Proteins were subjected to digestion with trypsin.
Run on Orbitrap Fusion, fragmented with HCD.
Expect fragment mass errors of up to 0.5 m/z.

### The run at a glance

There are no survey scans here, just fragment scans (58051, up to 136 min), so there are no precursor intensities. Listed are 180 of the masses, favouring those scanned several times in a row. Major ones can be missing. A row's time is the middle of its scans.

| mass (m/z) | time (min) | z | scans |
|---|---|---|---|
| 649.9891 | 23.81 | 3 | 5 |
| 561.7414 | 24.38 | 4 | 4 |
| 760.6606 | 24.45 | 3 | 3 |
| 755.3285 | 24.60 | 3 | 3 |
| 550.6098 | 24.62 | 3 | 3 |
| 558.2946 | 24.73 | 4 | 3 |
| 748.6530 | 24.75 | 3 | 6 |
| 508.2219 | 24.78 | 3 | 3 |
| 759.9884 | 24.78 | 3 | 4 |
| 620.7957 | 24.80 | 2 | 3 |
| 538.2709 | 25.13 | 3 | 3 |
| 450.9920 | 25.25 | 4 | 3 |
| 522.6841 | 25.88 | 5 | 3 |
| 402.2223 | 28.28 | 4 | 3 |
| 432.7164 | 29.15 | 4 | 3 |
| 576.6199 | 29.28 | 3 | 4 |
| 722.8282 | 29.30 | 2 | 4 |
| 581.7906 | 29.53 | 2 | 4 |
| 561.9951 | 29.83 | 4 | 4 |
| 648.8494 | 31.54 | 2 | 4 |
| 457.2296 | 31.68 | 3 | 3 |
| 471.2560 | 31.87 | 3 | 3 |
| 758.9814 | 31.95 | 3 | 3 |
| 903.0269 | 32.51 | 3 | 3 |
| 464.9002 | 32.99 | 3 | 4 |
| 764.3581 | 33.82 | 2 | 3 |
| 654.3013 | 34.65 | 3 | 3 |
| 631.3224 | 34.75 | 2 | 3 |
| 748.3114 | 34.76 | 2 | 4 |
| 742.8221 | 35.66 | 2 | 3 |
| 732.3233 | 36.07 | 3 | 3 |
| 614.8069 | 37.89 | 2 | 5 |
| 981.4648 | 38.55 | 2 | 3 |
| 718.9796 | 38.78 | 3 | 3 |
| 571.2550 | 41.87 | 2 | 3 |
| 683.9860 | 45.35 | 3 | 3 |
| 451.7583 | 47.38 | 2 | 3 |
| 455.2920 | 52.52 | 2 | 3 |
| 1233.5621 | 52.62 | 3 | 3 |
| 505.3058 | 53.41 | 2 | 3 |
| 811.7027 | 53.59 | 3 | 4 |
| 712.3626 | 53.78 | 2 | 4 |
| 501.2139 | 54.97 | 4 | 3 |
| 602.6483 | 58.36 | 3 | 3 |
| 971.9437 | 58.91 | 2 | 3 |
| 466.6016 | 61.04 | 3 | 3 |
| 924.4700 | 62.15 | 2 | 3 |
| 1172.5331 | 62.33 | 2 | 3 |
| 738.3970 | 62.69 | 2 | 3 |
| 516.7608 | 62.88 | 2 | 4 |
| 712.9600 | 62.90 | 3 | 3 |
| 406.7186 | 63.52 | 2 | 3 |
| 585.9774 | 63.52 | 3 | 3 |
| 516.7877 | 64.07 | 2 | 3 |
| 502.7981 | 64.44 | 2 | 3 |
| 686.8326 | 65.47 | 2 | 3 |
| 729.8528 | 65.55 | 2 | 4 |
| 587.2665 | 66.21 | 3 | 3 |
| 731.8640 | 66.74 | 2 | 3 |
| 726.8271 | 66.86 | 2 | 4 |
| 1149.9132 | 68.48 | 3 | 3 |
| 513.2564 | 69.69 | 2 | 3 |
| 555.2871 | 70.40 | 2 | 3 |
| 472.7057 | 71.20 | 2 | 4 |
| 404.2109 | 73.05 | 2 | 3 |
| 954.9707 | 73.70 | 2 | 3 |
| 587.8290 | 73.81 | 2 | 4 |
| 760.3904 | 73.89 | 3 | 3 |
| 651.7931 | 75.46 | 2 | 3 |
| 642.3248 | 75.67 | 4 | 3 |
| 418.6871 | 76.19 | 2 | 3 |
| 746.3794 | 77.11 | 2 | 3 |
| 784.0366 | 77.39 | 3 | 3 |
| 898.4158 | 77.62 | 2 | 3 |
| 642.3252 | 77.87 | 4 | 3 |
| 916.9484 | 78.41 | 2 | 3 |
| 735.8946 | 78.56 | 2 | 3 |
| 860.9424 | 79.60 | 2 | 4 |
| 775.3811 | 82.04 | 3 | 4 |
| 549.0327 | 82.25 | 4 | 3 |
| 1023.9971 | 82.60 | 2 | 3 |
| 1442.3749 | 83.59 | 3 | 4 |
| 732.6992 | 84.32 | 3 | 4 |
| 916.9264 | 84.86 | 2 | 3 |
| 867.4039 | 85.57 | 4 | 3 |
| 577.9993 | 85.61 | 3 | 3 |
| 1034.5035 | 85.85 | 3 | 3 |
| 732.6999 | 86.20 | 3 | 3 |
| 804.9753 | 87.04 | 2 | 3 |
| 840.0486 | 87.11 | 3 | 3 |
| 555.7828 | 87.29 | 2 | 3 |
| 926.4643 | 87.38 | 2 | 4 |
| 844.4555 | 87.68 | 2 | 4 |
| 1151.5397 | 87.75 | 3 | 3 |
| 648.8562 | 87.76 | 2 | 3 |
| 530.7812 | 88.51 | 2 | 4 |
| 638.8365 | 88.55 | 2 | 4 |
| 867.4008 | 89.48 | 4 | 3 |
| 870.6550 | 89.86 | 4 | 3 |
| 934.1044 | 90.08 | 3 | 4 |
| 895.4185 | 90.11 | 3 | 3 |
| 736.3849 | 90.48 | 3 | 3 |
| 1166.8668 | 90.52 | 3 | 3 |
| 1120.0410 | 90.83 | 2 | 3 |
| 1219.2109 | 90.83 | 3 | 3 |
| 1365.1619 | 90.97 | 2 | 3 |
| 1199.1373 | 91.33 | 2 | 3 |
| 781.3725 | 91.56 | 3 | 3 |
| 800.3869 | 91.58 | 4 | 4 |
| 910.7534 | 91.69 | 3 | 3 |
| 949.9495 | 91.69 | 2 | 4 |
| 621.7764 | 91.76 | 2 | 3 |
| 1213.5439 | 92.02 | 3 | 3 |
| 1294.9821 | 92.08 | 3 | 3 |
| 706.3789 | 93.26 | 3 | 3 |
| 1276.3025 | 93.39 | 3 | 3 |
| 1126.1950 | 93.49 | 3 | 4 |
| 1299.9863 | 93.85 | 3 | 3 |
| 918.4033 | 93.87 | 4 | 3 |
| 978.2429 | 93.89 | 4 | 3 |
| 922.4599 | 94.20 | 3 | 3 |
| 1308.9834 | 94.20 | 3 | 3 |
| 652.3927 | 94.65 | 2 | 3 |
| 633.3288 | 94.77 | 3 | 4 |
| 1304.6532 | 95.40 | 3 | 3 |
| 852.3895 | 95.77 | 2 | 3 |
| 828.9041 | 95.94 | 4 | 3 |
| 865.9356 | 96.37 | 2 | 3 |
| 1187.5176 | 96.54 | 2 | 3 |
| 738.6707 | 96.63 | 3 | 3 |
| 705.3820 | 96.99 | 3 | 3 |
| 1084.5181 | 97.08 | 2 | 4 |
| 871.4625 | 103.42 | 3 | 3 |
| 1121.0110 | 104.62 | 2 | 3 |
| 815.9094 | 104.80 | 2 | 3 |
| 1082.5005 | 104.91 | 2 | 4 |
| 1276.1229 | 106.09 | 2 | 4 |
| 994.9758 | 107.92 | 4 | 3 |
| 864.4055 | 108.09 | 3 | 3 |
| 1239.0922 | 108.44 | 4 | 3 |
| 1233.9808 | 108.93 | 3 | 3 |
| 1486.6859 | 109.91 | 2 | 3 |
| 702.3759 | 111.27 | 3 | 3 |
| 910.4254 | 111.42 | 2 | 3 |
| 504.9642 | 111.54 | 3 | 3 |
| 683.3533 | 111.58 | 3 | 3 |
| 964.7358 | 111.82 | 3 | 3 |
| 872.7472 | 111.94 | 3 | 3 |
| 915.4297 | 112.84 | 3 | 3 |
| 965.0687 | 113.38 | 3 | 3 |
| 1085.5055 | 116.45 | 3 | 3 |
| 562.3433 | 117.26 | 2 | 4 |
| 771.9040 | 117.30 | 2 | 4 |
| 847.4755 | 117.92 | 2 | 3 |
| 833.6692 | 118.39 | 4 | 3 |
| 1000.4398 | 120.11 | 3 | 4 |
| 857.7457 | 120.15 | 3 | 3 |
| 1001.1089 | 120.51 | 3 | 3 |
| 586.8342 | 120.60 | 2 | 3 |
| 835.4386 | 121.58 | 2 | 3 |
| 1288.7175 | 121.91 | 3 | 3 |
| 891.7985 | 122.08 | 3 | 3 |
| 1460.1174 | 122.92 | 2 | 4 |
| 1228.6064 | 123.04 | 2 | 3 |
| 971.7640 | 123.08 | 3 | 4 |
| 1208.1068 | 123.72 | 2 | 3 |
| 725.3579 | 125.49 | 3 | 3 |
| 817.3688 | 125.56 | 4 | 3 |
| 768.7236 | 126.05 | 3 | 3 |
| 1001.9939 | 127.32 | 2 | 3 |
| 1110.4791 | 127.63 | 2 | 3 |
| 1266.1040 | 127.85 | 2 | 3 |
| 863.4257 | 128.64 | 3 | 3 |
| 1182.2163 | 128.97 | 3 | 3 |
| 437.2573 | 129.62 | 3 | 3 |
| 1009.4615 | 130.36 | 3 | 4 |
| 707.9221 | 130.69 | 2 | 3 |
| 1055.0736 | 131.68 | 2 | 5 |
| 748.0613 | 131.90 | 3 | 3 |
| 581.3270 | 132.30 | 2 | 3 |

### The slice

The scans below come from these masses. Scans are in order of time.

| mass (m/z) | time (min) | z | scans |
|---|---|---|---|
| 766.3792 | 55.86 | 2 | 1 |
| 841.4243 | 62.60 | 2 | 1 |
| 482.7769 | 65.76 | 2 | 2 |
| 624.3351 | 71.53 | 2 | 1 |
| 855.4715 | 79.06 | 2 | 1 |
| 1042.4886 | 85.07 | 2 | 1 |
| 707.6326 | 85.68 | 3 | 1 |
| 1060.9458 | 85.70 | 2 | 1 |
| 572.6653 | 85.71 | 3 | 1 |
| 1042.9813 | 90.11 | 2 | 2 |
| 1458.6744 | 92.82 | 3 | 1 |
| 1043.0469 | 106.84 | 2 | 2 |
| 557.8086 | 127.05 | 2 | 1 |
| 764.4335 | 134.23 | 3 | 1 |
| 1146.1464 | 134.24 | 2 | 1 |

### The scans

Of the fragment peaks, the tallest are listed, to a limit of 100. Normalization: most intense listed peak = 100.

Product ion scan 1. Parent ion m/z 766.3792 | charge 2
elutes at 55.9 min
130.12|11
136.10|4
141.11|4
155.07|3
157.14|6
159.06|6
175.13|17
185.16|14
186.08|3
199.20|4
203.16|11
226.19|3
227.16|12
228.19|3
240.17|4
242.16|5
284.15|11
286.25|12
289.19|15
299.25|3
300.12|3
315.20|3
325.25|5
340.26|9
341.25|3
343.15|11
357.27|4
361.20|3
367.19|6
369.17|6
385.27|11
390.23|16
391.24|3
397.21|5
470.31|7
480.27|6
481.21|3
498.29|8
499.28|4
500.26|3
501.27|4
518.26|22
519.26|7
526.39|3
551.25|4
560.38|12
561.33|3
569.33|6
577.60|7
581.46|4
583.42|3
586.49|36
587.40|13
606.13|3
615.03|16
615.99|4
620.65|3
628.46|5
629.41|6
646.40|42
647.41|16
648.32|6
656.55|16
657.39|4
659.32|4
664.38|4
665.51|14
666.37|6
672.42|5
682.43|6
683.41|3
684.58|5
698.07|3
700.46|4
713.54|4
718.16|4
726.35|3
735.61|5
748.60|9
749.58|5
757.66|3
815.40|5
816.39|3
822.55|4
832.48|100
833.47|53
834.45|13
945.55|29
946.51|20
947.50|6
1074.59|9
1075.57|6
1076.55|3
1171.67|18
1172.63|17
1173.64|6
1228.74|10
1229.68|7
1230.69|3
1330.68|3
First choice: TTTGPEIWQQTGGR [high]
Ion assignments:
m/z 157.14: y1-H2O
m/z 159.06: Imm-W
m/z 175.13: y1 or a2
m/z 185.16: b2-H2O
m/z 203.16: b2
m/z 286.25: b3-H2O
m/z 289.19: y3
m/z 343.15: b4-H2O
m/z 361.20: b4
m/z 390.23: y4
m/z 391.24: y4 isotope
m/z 501.27: y5-NH3
m/z 518.26: y5
m/z 519.26: y5 isotope
m/z 569.33: b6-H2O
m/z 586.49: y10++
m/z 615.03: y11++
m/z 628.46: y6-H2O
m/z 629.41: y6-NH3
m/z 646.40: y6
m/z 647.41: y6 isotope
m/z 656.55: y12-H2O++
m/z 665.51: y12++
m/z 672.42: a7
m/z 682.43: b7-H2O
m/z 683.41: b7-H2O isotope
m/z 700.46: b7
m/z 815.40: y7-NH3
m/z 816.39: y7-NH3 isotope
m/z 832.48: y7
m/z 833.47: y7 isotope
m/z 945.55: y8
m/z 946.51: y8 isotope
m/z 1074.59: y9
m/z 1075.57: y9 isotope
m/z 1171.67: y10
m/z 1228.74: y11
m/z 1229.68: y11 isotope

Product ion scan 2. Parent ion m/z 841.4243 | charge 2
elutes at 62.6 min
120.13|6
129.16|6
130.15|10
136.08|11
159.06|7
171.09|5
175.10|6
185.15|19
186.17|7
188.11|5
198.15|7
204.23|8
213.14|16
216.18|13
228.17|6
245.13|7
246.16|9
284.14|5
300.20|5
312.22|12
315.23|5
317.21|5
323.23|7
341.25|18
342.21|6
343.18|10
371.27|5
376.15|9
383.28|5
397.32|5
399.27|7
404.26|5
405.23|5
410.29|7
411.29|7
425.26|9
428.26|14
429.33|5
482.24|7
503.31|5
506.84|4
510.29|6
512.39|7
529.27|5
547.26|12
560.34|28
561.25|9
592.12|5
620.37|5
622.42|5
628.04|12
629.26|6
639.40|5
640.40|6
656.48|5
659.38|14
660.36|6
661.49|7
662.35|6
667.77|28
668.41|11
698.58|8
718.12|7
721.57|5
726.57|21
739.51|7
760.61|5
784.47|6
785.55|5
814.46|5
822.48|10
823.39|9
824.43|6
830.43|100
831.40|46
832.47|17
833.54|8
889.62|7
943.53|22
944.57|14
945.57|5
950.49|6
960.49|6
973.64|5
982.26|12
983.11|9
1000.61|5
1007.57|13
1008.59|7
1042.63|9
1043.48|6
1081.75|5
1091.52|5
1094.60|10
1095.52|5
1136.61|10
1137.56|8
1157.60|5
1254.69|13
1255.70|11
First choice: IVQSPDVIPADS(fo)EAGR [fairly high]
Ion assignments:
m/z 175.10: y1
m/z 185.15: a2
m/z 213.14: b2
m/z 323.23: b3-H2O
m/z 341.25: b3
m/z 410.29: b4-H2O
m/z 411.29: b4-NH3
m/z 428.26: b4
m/z 429.33: b4 isotope
m/z 529.27: y5-H2O
m/z 547.26: y5
m/z 622.42: b6-H2O
m/z 628.04: y12++
m/z 640.40: b6
m/z 726.57: y14-H2O++
m/z 739.51: b7
m/z 830.43: y8
m/z 831.40: y8 isotope
m/z 943.53: y9
m/z 944.57: y9 isotope
m/z 1042.63: y10
m/z 1043.48: y10 isotope
m/z 1157.60: y11
m/z 1254.69: y12
m/z 1255.70: y12 isotope

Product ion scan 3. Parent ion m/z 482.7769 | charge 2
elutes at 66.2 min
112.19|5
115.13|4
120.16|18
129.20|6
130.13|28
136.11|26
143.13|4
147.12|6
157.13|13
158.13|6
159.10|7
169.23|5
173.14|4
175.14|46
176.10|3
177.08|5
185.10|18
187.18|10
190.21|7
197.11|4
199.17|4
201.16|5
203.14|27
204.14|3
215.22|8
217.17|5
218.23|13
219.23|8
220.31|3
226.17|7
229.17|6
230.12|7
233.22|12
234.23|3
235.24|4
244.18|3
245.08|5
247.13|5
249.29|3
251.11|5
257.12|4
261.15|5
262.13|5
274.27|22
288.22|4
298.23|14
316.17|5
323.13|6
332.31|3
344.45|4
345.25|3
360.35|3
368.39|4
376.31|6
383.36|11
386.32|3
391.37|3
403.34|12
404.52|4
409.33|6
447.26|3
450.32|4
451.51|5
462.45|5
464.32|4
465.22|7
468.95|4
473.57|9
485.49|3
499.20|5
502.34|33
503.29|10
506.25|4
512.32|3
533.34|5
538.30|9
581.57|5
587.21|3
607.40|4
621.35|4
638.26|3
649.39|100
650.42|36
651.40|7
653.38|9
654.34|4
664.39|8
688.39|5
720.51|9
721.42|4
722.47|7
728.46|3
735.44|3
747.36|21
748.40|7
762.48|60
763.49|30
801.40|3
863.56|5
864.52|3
First choice: TTIFVEVR [high]
Ion assignments:
m/z 120.16: Imm-F
m/z 157.13: y1-H2O
m/z 175.14: y1 or a2
m/z 185.10: b2-H2O
m/z 203.14: b2
m/z 274.27: y2
m/z 288.22: a3
m/z 298.23: b3-H2O
m/z 403.34: y3
m/z 404.52: y3 isotope
m/z 502.34: y4
m/z 503.29: y4 isotope
m/z 649.39: y5
m/z 650.42: y5 isotope
m/z 762.48: y6
m/z 763.49: y6 isotope
m/z 863.56: y7
m/z 864.52: y7 isotope

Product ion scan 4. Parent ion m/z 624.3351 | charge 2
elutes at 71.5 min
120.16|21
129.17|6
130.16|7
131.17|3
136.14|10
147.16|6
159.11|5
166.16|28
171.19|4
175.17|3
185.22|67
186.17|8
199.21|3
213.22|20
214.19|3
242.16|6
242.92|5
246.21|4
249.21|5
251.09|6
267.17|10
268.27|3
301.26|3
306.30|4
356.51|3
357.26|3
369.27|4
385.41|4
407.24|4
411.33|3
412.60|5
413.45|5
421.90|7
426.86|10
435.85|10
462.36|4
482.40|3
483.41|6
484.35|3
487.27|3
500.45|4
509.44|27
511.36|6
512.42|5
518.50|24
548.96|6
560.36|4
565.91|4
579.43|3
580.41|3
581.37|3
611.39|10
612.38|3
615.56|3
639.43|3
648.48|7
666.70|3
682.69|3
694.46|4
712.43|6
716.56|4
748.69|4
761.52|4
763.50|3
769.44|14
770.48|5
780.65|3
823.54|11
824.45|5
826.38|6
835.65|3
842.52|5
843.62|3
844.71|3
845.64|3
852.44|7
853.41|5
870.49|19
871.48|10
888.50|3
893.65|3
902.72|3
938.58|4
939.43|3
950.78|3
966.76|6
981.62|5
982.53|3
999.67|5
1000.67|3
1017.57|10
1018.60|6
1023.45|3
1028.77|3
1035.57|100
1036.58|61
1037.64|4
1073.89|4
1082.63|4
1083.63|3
First choice: VLPDRIETGTF [high]
Ion assignments:
m/z 120.16: Imm-F
m/z 166.16: y1
m/z 185.22: a2
m/z 213.22: b2
m/z 249.21: y2-H2O
m/z 267.17: y2
m/z 509.44: y9-H2O++
m/z 518.50: y9++
m/z 581.37: b5
m/z 694.46: b6
m/z 823.54: y7 or b7
m/z 938.58: y8
m/z 981.62: b9
m/z 982.53: b9 isotope
m/z 1017.57: y9-H2O
m/z 1035.57: y9
m/z 1036.58: y9 isotope
m/z 1082.63: b10
m/z 1083.63: b10 isotope

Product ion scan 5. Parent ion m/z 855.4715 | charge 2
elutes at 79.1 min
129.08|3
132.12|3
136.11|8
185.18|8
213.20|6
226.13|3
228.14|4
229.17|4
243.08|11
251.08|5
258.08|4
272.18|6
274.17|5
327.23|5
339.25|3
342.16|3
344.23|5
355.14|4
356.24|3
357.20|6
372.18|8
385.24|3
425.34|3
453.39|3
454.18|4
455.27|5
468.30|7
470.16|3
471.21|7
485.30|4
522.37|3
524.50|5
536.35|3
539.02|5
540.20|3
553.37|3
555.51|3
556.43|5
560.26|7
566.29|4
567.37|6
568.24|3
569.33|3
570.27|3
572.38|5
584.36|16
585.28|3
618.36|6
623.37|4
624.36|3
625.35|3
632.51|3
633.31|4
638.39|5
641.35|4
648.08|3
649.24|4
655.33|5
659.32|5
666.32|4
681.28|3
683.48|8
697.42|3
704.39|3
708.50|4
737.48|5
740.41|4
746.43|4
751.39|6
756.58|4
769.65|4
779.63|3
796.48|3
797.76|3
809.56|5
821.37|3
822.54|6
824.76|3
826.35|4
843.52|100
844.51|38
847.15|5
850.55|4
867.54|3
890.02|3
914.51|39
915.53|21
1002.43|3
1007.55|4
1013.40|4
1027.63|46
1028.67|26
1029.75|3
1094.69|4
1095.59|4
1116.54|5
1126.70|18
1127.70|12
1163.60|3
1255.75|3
First choice: VLNQEVLAPGAAFQPR [high]
Ion assignments:
m/z 185.18: a2
m/z 213.20: b2
m/z 272.18: y2
m/z 327.23: b3
m/z 455.27: b4
m/z 556.43: a5
m/z 566.29: b5-H2O
m/z 567.37: b5-NH3
m/z 568.24: b5-NH3 isotope
m/z 584.36: b5
m/z 585.28: b5 isotope
m/z 618.36: y5
m/z 666.32: b6-NH3
m/z 683.48: b6
m/z 746.43: y7
m/z 796.48: b7
m/z 843.52: y8
m/z 844.51: y8 isotope
m/z 850.55: b8-NH3
m/z 867.54: b8
m/z 914.51: y9
m/z 915.53: y9 isotope
m/z 1027.63: y10
m/z 1028.67: y10 isotope
m/z 1126.70: y11
m/z 1127.70: y11 isotope
m/z 1163.60: b12
m/z 1255.75: y12

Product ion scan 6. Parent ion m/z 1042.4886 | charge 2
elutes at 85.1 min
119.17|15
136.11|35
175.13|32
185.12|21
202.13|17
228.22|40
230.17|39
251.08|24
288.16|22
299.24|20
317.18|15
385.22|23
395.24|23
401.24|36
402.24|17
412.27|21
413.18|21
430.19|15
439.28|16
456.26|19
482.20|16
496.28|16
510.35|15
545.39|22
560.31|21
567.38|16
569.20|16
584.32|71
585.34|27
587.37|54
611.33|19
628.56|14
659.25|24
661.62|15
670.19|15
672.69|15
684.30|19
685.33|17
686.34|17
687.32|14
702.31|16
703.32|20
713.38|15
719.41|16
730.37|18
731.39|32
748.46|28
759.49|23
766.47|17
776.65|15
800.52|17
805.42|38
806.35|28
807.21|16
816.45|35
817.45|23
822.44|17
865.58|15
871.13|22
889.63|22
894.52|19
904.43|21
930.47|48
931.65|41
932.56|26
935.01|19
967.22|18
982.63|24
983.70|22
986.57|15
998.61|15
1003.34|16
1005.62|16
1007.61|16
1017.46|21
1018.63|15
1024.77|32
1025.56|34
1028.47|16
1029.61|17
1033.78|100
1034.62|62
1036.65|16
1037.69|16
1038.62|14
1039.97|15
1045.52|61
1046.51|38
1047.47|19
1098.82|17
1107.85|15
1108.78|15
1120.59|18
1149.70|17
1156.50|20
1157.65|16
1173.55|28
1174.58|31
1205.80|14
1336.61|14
First choice: QTSLNGFYQDNGGDADLLR [high]
Ion assignments:
m/z 136.11: Imm-Y
m/z 175.13: y1
m/z 202.13: a2
m/z 230.17: b2
m/z 288.16: y2
m/z 299.24: b3-H2O
m/z 317.18: b3
m/z 401.24: y3
m/z 412.27: b4-H2O
m/z 430.19: b4
m/z 584.32: b6-NH3
m/z 585.34: b6-NH3 isotope
m/z 587.37: y5
m/z 702.31: y6
m/z 730.37: b7-H2O
m/z 731.39: b7-NH3
m/z 748.46: b7
m/z 759.49: y7
m/z 816.45: y8
m/z 817.45: y8 isotope
m/z 930.47: y9
m/z 1028.47: y10-NH3
m/z 1033.78: precursor-H2O++
m/z 1045.52: y10
m/z 1046.51: y10 isotope
m/z 1156.50: y11-NH3
m/z 1157.65: y11-NH3 isotope
m/z 1173.55: y11
m/z 1336.61: y12

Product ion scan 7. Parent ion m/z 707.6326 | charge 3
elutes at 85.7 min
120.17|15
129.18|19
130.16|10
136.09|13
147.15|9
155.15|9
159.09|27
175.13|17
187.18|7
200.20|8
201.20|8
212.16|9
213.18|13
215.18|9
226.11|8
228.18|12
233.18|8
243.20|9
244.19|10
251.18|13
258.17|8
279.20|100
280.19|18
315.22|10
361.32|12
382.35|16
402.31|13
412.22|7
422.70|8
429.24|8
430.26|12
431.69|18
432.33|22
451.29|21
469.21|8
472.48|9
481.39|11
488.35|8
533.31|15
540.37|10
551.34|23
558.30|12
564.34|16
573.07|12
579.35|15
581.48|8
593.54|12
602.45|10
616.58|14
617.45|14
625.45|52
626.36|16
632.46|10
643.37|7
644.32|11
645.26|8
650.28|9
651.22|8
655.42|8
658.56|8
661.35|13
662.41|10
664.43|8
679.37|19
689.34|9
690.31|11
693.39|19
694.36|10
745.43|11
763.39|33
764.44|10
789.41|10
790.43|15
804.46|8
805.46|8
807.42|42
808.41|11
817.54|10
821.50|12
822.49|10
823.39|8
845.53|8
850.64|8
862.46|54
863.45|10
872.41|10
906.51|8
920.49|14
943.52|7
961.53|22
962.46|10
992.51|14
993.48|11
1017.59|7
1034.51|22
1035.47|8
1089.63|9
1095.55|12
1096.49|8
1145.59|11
First choice: AGDWQCPNPGCGNQNFAWR [fairly high]
Ion assignments:
m/z 120.17: Imm-F
m/z 129.18: b2
m/z 159.09: Imm-W
m/z 175.13: y1
m/z 226.11: b3-H2O
m/z 244.19: b3
m/z 361.32: y2
m/z 412.22: b4-H2O
m/z 430.26: b4
m/z 432.33: y3
m/z 558.30: b5
m/z 579.35: y4
m/z 625.45: y11++
m/z 643.37: b6-H2O
m/z 661.35: b6
m/z 693.39: y5
m/z 694.36: y5 isotope
m/z 804.46: y6-NH3
m/z 821.50: y6
m/z 845.53: b16++
m/z 872.41: b8
m/z 992.51: y8
m/z 993.48: y8 isotope
m/z 1095.55: y9
m/z 1096.49: y9 isotope

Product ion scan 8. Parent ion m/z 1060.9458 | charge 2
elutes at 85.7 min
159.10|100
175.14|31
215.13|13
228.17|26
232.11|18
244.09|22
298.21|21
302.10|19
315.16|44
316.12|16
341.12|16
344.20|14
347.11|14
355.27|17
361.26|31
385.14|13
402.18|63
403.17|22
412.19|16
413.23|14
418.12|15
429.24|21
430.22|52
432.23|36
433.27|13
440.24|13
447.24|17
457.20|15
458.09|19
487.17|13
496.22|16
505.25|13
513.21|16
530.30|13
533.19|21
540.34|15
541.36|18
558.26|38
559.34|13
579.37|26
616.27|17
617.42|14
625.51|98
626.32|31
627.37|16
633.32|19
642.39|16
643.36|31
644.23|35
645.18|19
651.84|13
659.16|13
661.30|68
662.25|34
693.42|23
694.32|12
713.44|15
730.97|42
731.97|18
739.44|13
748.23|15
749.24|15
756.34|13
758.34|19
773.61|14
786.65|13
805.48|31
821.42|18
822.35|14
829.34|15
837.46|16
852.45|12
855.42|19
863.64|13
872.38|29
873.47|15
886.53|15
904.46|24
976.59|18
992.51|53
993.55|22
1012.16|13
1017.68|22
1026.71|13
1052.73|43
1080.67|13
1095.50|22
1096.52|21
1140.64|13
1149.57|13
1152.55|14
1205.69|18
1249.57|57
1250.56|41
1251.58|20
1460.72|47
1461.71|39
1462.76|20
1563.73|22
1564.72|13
Same neutral mass as scan 7, in a different charge state and at about the same time. Recurring here: scan 7's y2, y3, y4, y5, y6, y8, y9 and y11++.
First choice: AGDWQCPNPGCGNQNFAWR [fairly high]
Ion assignments:
m/z 159.10: Imm-W
m/z 175.14: y1
m/z 244.09: b3
m/z 344.20: y2-NH3
m/z 361.26: y2
m/z 402.18: a4
m/z 412.19: b4-H2O
m/z 430.22: b4
m/z 432.23: y3
m/z 433.27: y3 isotope
m/z 530.30: a5
m/z 540.34: b5-H2O
m/z 558.26: b5
m/z 559.34: b5 isotope
m/z 579.37: y4
m/z 625.51: y11++
m/z 633.32: a6
m/z 643.36: b6-H2O
m/z 644.23: b6-NH3
m/z 645.18: b6-NH3 isotope
m/z 661.30: b6
m/z 662.25: b6 isotope
m/z 693.42: y5
m/z 694.32: y5 isotope
m/z 730.97: y13++
m/z 758.34: b7
m/z 821.42: y6
m/z 855.42: b8-NH3
m/z 872.38: b8
m/z 873.47: b8 isotope
m/z 992.51: y8
m/z 993.55: y8 isotope
m/z 1095.50: y9
m/z 1152.55: y10
m/z 1249.57: y11
m/z 1250.56: y11 isotope
m/z 1460.72: y13
m/z 1461.71: y13 isotope
m/z 1563.73: y14
m/z 1564.72: y14 isotope

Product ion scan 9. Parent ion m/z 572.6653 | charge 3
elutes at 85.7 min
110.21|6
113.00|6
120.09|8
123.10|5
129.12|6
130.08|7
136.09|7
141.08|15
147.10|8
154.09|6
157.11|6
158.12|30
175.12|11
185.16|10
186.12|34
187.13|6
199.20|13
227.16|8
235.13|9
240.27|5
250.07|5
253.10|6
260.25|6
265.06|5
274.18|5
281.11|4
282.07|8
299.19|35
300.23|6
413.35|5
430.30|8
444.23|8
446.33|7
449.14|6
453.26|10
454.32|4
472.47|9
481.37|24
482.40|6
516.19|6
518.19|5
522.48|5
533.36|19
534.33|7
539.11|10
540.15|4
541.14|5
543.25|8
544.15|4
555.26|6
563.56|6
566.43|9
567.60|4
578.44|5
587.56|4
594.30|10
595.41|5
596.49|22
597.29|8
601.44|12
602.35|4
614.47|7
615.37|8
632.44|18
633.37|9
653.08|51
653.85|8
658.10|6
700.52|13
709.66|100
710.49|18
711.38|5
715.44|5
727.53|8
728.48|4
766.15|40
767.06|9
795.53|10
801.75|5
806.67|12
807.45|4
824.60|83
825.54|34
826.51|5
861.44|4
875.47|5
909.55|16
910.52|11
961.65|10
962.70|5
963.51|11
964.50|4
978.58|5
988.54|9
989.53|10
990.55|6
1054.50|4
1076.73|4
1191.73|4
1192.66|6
First choice: NAIIIDDHPLAIAAIR [high]
Ion assignments:
m/z 110.21: Imm-H
m/z 158.12: a2
m/z 175.12: y1
m/z 186.12: b2
m/z 299.19: b3
m/z 430.30: y4
m/z 481.37: y9++
m/z 539.11: y10++
m/z 596.49: y11++ or y6-H2O
m/z 614.47: y6
m/z 653.08: y12++
m/z 700.52: y13-H2O++
m/z 709.66: y13++
m/z 727.53: y7
m/z 728.48: y7 isotope
m/z 766.15: y14++
m/z 824.60: y8
m/z 825.54: y8 isotope
m/z 961.65: y9
m/z 962.70: y9 isotope
m/z 989.53: b9
m/z 990.55: b9 isotope
m/z 1076.73: y10
m/z 1191.73: y11

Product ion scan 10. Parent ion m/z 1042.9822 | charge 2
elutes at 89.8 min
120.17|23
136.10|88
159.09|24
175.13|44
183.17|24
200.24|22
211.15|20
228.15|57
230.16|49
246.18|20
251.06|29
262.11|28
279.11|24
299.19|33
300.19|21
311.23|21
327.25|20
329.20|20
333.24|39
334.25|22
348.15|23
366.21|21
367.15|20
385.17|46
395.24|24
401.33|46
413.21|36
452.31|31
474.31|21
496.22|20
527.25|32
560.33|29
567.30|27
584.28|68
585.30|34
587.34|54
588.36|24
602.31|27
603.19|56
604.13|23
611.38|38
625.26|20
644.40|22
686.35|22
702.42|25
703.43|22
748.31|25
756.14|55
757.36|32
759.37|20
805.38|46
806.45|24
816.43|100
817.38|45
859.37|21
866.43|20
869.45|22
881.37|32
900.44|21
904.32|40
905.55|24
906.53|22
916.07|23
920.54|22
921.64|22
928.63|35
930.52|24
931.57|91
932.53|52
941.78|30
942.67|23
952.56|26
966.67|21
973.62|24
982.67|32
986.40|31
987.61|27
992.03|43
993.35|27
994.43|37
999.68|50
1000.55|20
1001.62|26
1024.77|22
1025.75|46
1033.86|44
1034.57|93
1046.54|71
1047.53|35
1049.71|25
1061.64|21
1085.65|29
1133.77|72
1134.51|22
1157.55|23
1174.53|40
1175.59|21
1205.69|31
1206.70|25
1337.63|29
Compared with scan 6, this peptide measures about 0.99 Da heavier. Shared peaks include scan 6's b2, b7, y1, y3, y5, y6, y7 and y8.
First choice: QTSLNGFYQDN(deam)GGDADLLR [fairly high]
Ion assignments:
m/z 120.17: Imm-F
m/z 136.10: Imm-Y
m/z 175.13: y1
m/z 230.16: b2
m/z 299.19: b3-H2O
m/z 401.33: y3
m/z 413.21: b4-NH3
m/z 527.25: b5-NH3
m/z 584.28: b6-NH3
m/z 585.30: b6-NH3 isotope
m/z 587.34: y5
m/z 588.36: y5 isotope
m/z 702.42: y6
m/z 748.31: b7
m/z 759.37: y7
m/z 816.43: y8
m/z 817.38: y8 isotope
m/z 928.63: y17++
m/z 931.57: y9
m/z 932.53: y9 isotope
m/z 1033.86: precursor-H2O++
m/z 1046.54: y10
m/z 1047.53: y10 isotope
m/z 1157.55: y11-NH3
m/z 1174.53: y11
m/z 1175.59: y11 isotope
m/z 1337.63: y12

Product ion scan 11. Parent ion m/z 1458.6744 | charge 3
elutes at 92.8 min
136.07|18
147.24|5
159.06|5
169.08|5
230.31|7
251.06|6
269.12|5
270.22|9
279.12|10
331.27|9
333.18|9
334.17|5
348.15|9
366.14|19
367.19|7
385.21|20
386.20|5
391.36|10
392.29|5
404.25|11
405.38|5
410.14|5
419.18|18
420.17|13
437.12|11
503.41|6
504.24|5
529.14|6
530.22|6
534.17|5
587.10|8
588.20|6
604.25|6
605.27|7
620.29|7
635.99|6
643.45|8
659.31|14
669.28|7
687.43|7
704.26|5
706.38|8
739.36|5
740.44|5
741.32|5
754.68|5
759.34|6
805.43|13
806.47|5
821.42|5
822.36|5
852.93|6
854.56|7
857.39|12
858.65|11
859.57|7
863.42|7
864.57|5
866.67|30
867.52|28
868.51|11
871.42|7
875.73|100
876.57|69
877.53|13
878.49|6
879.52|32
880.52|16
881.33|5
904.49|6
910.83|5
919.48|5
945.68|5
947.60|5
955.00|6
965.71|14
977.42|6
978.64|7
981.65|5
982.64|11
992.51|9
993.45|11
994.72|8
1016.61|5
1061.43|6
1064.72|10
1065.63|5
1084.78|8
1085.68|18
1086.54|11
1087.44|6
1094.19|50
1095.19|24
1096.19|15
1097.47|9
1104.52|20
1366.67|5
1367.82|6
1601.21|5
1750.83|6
First choice: LLFMGNEFAQGREWNHDASLDWHLLEGGDN(deam)WHHGVQR picked at isotope +1 [low]; or LLFMGNEFAQGREWN(deam)HDASLDWHLLEGGDNWHHGVQR picked at isotope +1 [very low]
Ion assignments (best match):
m/z 159.06: Imm-W
m/z 230.31: y4++
m/z 385.21: y3-NH3
m/z 386.20: y3-NH3 isotope
m/z 659.31: b6-NH3
m/z 706.38: b18+++
m/z 805.43: b7
m/z 806.47: b7 isotope
m/z 919.48: y7
m/z 1085.68: y18++

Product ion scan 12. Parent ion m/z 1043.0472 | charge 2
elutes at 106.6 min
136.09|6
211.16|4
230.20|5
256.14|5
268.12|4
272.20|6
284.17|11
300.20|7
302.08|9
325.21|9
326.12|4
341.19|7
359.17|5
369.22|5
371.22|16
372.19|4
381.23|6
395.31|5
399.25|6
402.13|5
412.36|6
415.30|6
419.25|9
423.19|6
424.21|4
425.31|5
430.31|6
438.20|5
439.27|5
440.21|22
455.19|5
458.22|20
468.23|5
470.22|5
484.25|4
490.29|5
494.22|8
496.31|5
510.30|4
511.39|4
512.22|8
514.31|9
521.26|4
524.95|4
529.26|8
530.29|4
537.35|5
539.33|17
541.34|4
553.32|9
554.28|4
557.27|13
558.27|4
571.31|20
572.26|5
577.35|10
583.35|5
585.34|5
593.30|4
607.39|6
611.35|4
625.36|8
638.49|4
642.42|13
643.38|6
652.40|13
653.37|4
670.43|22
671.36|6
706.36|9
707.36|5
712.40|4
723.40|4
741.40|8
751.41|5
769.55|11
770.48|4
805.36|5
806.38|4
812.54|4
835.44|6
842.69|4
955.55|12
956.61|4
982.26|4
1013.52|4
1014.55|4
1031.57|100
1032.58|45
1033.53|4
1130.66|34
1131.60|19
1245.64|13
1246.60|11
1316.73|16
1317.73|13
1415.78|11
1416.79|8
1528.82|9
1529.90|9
First choice: VGVDSVLVADVPVEESAPFR [high]
Ion assignments:
m/z 256.14: b3
m/z 371.22: b4
m/z 372.19: b4 isotope
m/z 419.25: y3
m/z 430.31: a5
m/z 440.21: b5-H2O
m/z 458.22: b5
m/z 490.29: y4
m/z 529.26: a6
m/z 539.33: b6-H2O
m/z 557.27: b6
m/z 558.27: b6 isotope
m/z 577.35: y5
m/z 642.42: a7
m/z 652.40: b7-H2O
m/z 670.43: b7
m/z 671.36: b7 isotope
m/z 706.36: y6
m/z 707.36: y6 isotope
m/z 741.40: a8
m/z 751.41: b8-H2O
m/z 769.55: b8
m/z 770.48: b8 isotope
m/z 812.54: a9
m/z 835.44: y7
m/z 955.55: b10
m/z 956.61: b10 isotope
m/z 1013.52: y9-H2O
m/z 1031.57: y9
m/z 1032.58: y9 isotope
m/z 1130.66: y10
m/z 1131.60: y10 isotope
m/z 1245.64: y11
m/z 1246.60: y11 isotope
m/z 1316.73: y12
m/z 1317.73: y12 isotope
m/z 1415.78: y13
m/z 1416.79: y13 isotope
m/z 1528.82: y14
m/z 1529.90: y14 isotope

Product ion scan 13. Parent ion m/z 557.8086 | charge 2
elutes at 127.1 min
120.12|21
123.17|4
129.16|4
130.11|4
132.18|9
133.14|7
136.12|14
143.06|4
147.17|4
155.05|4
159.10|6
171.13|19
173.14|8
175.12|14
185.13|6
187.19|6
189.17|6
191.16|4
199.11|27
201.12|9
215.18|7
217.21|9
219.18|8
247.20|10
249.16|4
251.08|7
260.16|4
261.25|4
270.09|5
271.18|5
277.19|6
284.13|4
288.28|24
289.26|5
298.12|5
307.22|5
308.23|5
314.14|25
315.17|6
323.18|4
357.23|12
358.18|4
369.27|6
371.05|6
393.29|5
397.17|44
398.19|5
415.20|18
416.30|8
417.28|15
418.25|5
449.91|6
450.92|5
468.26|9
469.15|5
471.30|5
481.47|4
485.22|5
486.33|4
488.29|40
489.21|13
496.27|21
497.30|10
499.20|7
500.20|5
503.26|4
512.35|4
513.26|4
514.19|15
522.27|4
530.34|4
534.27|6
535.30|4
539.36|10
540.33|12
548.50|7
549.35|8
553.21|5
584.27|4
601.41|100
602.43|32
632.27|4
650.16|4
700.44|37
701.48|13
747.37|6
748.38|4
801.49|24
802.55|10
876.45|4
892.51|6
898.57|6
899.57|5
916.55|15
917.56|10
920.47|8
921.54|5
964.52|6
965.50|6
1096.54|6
First choice: (fo)-GIDTVLAELR [fairly high]
Ion assignments:
m/z 171.13: a2
m/z 175.12: y1
m/z 199.11: b2
m/z 271.18: y2-NH3
m/z 288.28: y2
m/z 314.14: b3
m/z 397.17: b4-H2O
m/z 415.20: b4
m/z 417.28: y3
m/z 418.25: y3 isotope
m/z 471.30: y4-NH3
m/z 488.29: y4
m/z 489.21: y4 isotope
m/z 496.27: b5-H2O
m/z 514.19: b5
m/z 601.41: y5
m/z 602.43: y5 isotope
m/z 700.44: y6
m/z 701.48: y6 isotope
m/z 801.49: y7
m/z 802.55: y7 isotope
m/z 898.57: y8-H2O
m/z 916.55: y8
m/z 917.56: y8 isotope

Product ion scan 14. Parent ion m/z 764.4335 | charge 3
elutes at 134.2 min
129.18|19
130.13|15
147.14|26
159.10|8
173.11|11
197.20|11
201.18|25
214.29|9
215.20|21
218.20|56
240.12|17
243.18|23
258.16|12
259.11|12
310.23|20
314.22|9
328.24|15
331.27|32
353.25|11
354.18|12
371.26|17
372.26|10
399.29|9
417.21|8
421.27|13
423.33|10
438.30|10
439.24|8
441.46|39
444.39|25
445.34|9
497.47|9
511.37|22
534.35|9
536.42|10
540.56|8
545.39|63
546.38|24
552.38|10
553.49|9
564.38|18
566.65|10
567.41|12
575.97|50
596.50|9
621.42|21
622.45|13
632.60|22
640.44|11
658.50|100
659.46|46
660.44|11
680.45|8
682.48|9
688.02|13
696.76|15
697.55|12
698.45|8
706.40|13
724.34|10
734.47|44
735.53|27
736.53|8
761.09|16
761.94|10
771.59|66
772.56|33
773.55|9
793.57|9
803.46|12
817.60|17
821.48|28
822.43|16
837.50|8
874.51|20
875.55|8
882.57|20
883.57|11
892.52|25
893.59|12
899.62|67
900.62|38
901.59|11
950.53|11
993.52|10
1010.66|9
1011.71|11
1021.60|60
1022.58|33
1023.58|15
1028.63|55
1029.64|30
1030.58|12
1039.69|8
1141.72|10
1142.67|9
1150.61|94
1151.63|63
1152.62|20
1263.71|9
First choice: AEILHGISAEELEQLITLIAK [high]
Ion assignments:
m/z 129.18: y1-H2O
m/z 147.14: y1
m/z 173.11: a2
m/z 201.18: b2 or y2-NH3
m/z 218.20: y2
m/z 314.22: b3
m/z 331.27: y3
m/z 399.29: a4
m/z 444.39: y4
m/z 445.34: y4 isotope
m/z 511.37: b10++
m/z 545.39: y5
m/z 564.38: b5
m/z 575.97: b11++
m/z 621.42: b6
m/z 632.60: b12++
m/z 640.44: y6-H2O
m/z 658.50: y6
m/z 659.46: y6 isotope
m/z 688.02: b13-H2O++
m/z 734.47: b7
m/z 735.53: b7 isotope
m/z 761.09: b14++
m/z 771.59: y7
m/z 772.56: y7 isotope
m/z 803.46: b8-H2O
m/z 817.60: b15++
m/z 821.48: b8
m/z 822.43: b8 isotope
m/z 882.57: y8-NH3
m/z 883.57: y8-NH3 isotope
m/z 892.52: b9
m/z 893.59: b9 isotope
m/z 899.62: y8
m/z 900.62: y8 isotope
m/z 1010.66: y9-H2O
m/z 1021.60: b10
m/z 1022.58: b10 isotope
m/z 1028.63: y9
m/z 1029.64: y9 isotope
m/z 1141.72: y10
m/z 1142.67: y10 isotope
m/z 1150.61: b11
m/z 1151.63: b11 isotope
m/z 1263.71: b12

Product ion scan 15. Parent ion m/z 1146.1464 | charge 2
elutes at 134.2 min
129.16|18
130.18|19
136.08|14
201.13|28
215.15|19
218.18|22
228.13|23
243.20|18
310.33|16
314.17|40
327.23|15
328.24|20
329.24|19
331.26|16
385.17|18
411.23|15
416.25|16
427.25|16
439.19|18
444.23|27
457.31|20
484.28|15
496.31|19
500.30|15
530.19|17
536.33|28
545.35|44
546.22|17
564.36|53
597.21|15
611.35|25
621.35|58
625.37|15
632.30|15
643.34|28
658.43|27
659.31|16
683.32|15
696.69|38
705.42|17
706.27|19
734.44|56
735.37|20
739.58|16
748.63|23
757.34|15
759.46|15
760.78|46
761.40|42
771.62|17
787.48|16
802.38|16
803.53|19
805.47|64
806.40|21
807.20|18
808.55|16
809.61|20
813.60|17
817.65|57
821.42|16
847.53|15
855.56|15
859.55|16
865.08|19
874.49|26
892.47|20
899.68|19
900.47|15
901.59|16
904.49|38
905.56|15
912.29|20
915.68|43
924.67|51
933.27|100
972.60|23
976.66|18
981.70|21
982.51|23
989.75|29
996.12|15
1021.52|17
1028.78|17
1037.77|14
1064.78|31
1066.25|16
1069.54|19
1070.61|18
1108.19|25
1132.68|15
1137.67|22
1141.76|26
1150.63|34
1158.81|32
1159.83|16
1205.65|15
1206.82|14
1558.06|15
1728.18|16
Same neutral mass as scan 14, at another charge and at about the same time. The peaks in common include that scan's y2, y3, y4, y5, y6, y7, y8 and y10.
First choice: AEILHGISAEELEQLITLIAK [high]
Ion assignments:
m/z 129.16: y1-H2O
m/z 201.13: b2
m/z 218.18: y2
m/z 314.17: b3
m/z 331.26: y3
m/z 427.25: b4
m/z 444.23: y4
m/z 536.33: a5
m/z 545.35: y5
m/z 564.36: b5
m/z 621.35: b6
m/z 658.43: y6
m/z 734.44: b7
m/z 735.37: b7 isotope
m/z 771.62: y7
m/z 803.53: b8-H2O
m/z 817.65: b15++
m/z 821.42: b8
m/z 874.49: b9-H2O
m/z 892.47: b9
m/z 899.68: y8
m/z 924.67: b17++
m/z 933.27: y17++
m/z 989.75: y18++
m/z 1021.52: b10
m/z 1132.68: b11-H2O
m/z 1141.76: y10
m/z 1150.63: b11

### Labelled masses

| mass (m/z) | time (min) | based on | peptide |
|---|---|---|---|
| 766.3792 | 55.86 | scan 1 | TTTGPEIWQQTGGR |
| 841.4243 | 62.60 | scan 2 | IVQSPDVIPADS(fo)EAGR |
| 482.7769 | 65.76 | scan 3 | TTIFVEVR |
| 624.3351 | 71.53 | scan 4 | VLPDRIETGTF |
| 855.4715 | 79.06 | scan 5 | VLNQEVLAPGAAFQPR |
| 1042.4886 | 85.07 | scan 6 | QTSLNGFYQDNGGDADLLR |
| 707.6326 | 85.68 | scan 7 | AGDWQCPNPGCGNQNFAWR |
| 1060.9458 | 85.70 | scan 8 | AGDWQCPNPGCGNQNFAWR |
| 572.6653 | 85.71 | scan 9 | NAIIIDDHPLAIAAIR |
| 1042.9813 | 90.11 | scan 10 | QTSLNGFYQDN(deam)GGDADLLR |
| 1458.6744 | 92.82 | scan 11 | LLFMGNEFAQGREWNHDASLDWHLLEGGDN(deam)WHHGVQR picked at isotope +1 (only a guess) |
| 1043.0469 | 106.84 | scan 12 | VGVDSVLVADVPVEESAPFR |
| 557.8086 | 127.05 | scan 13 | (fo)-GIDTVLAELR |
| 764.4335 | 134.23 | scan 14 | AEILHGISAEELEQLITLIAK |
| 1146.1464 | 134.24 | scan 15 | AEILHGISAEELEQLITLIAK |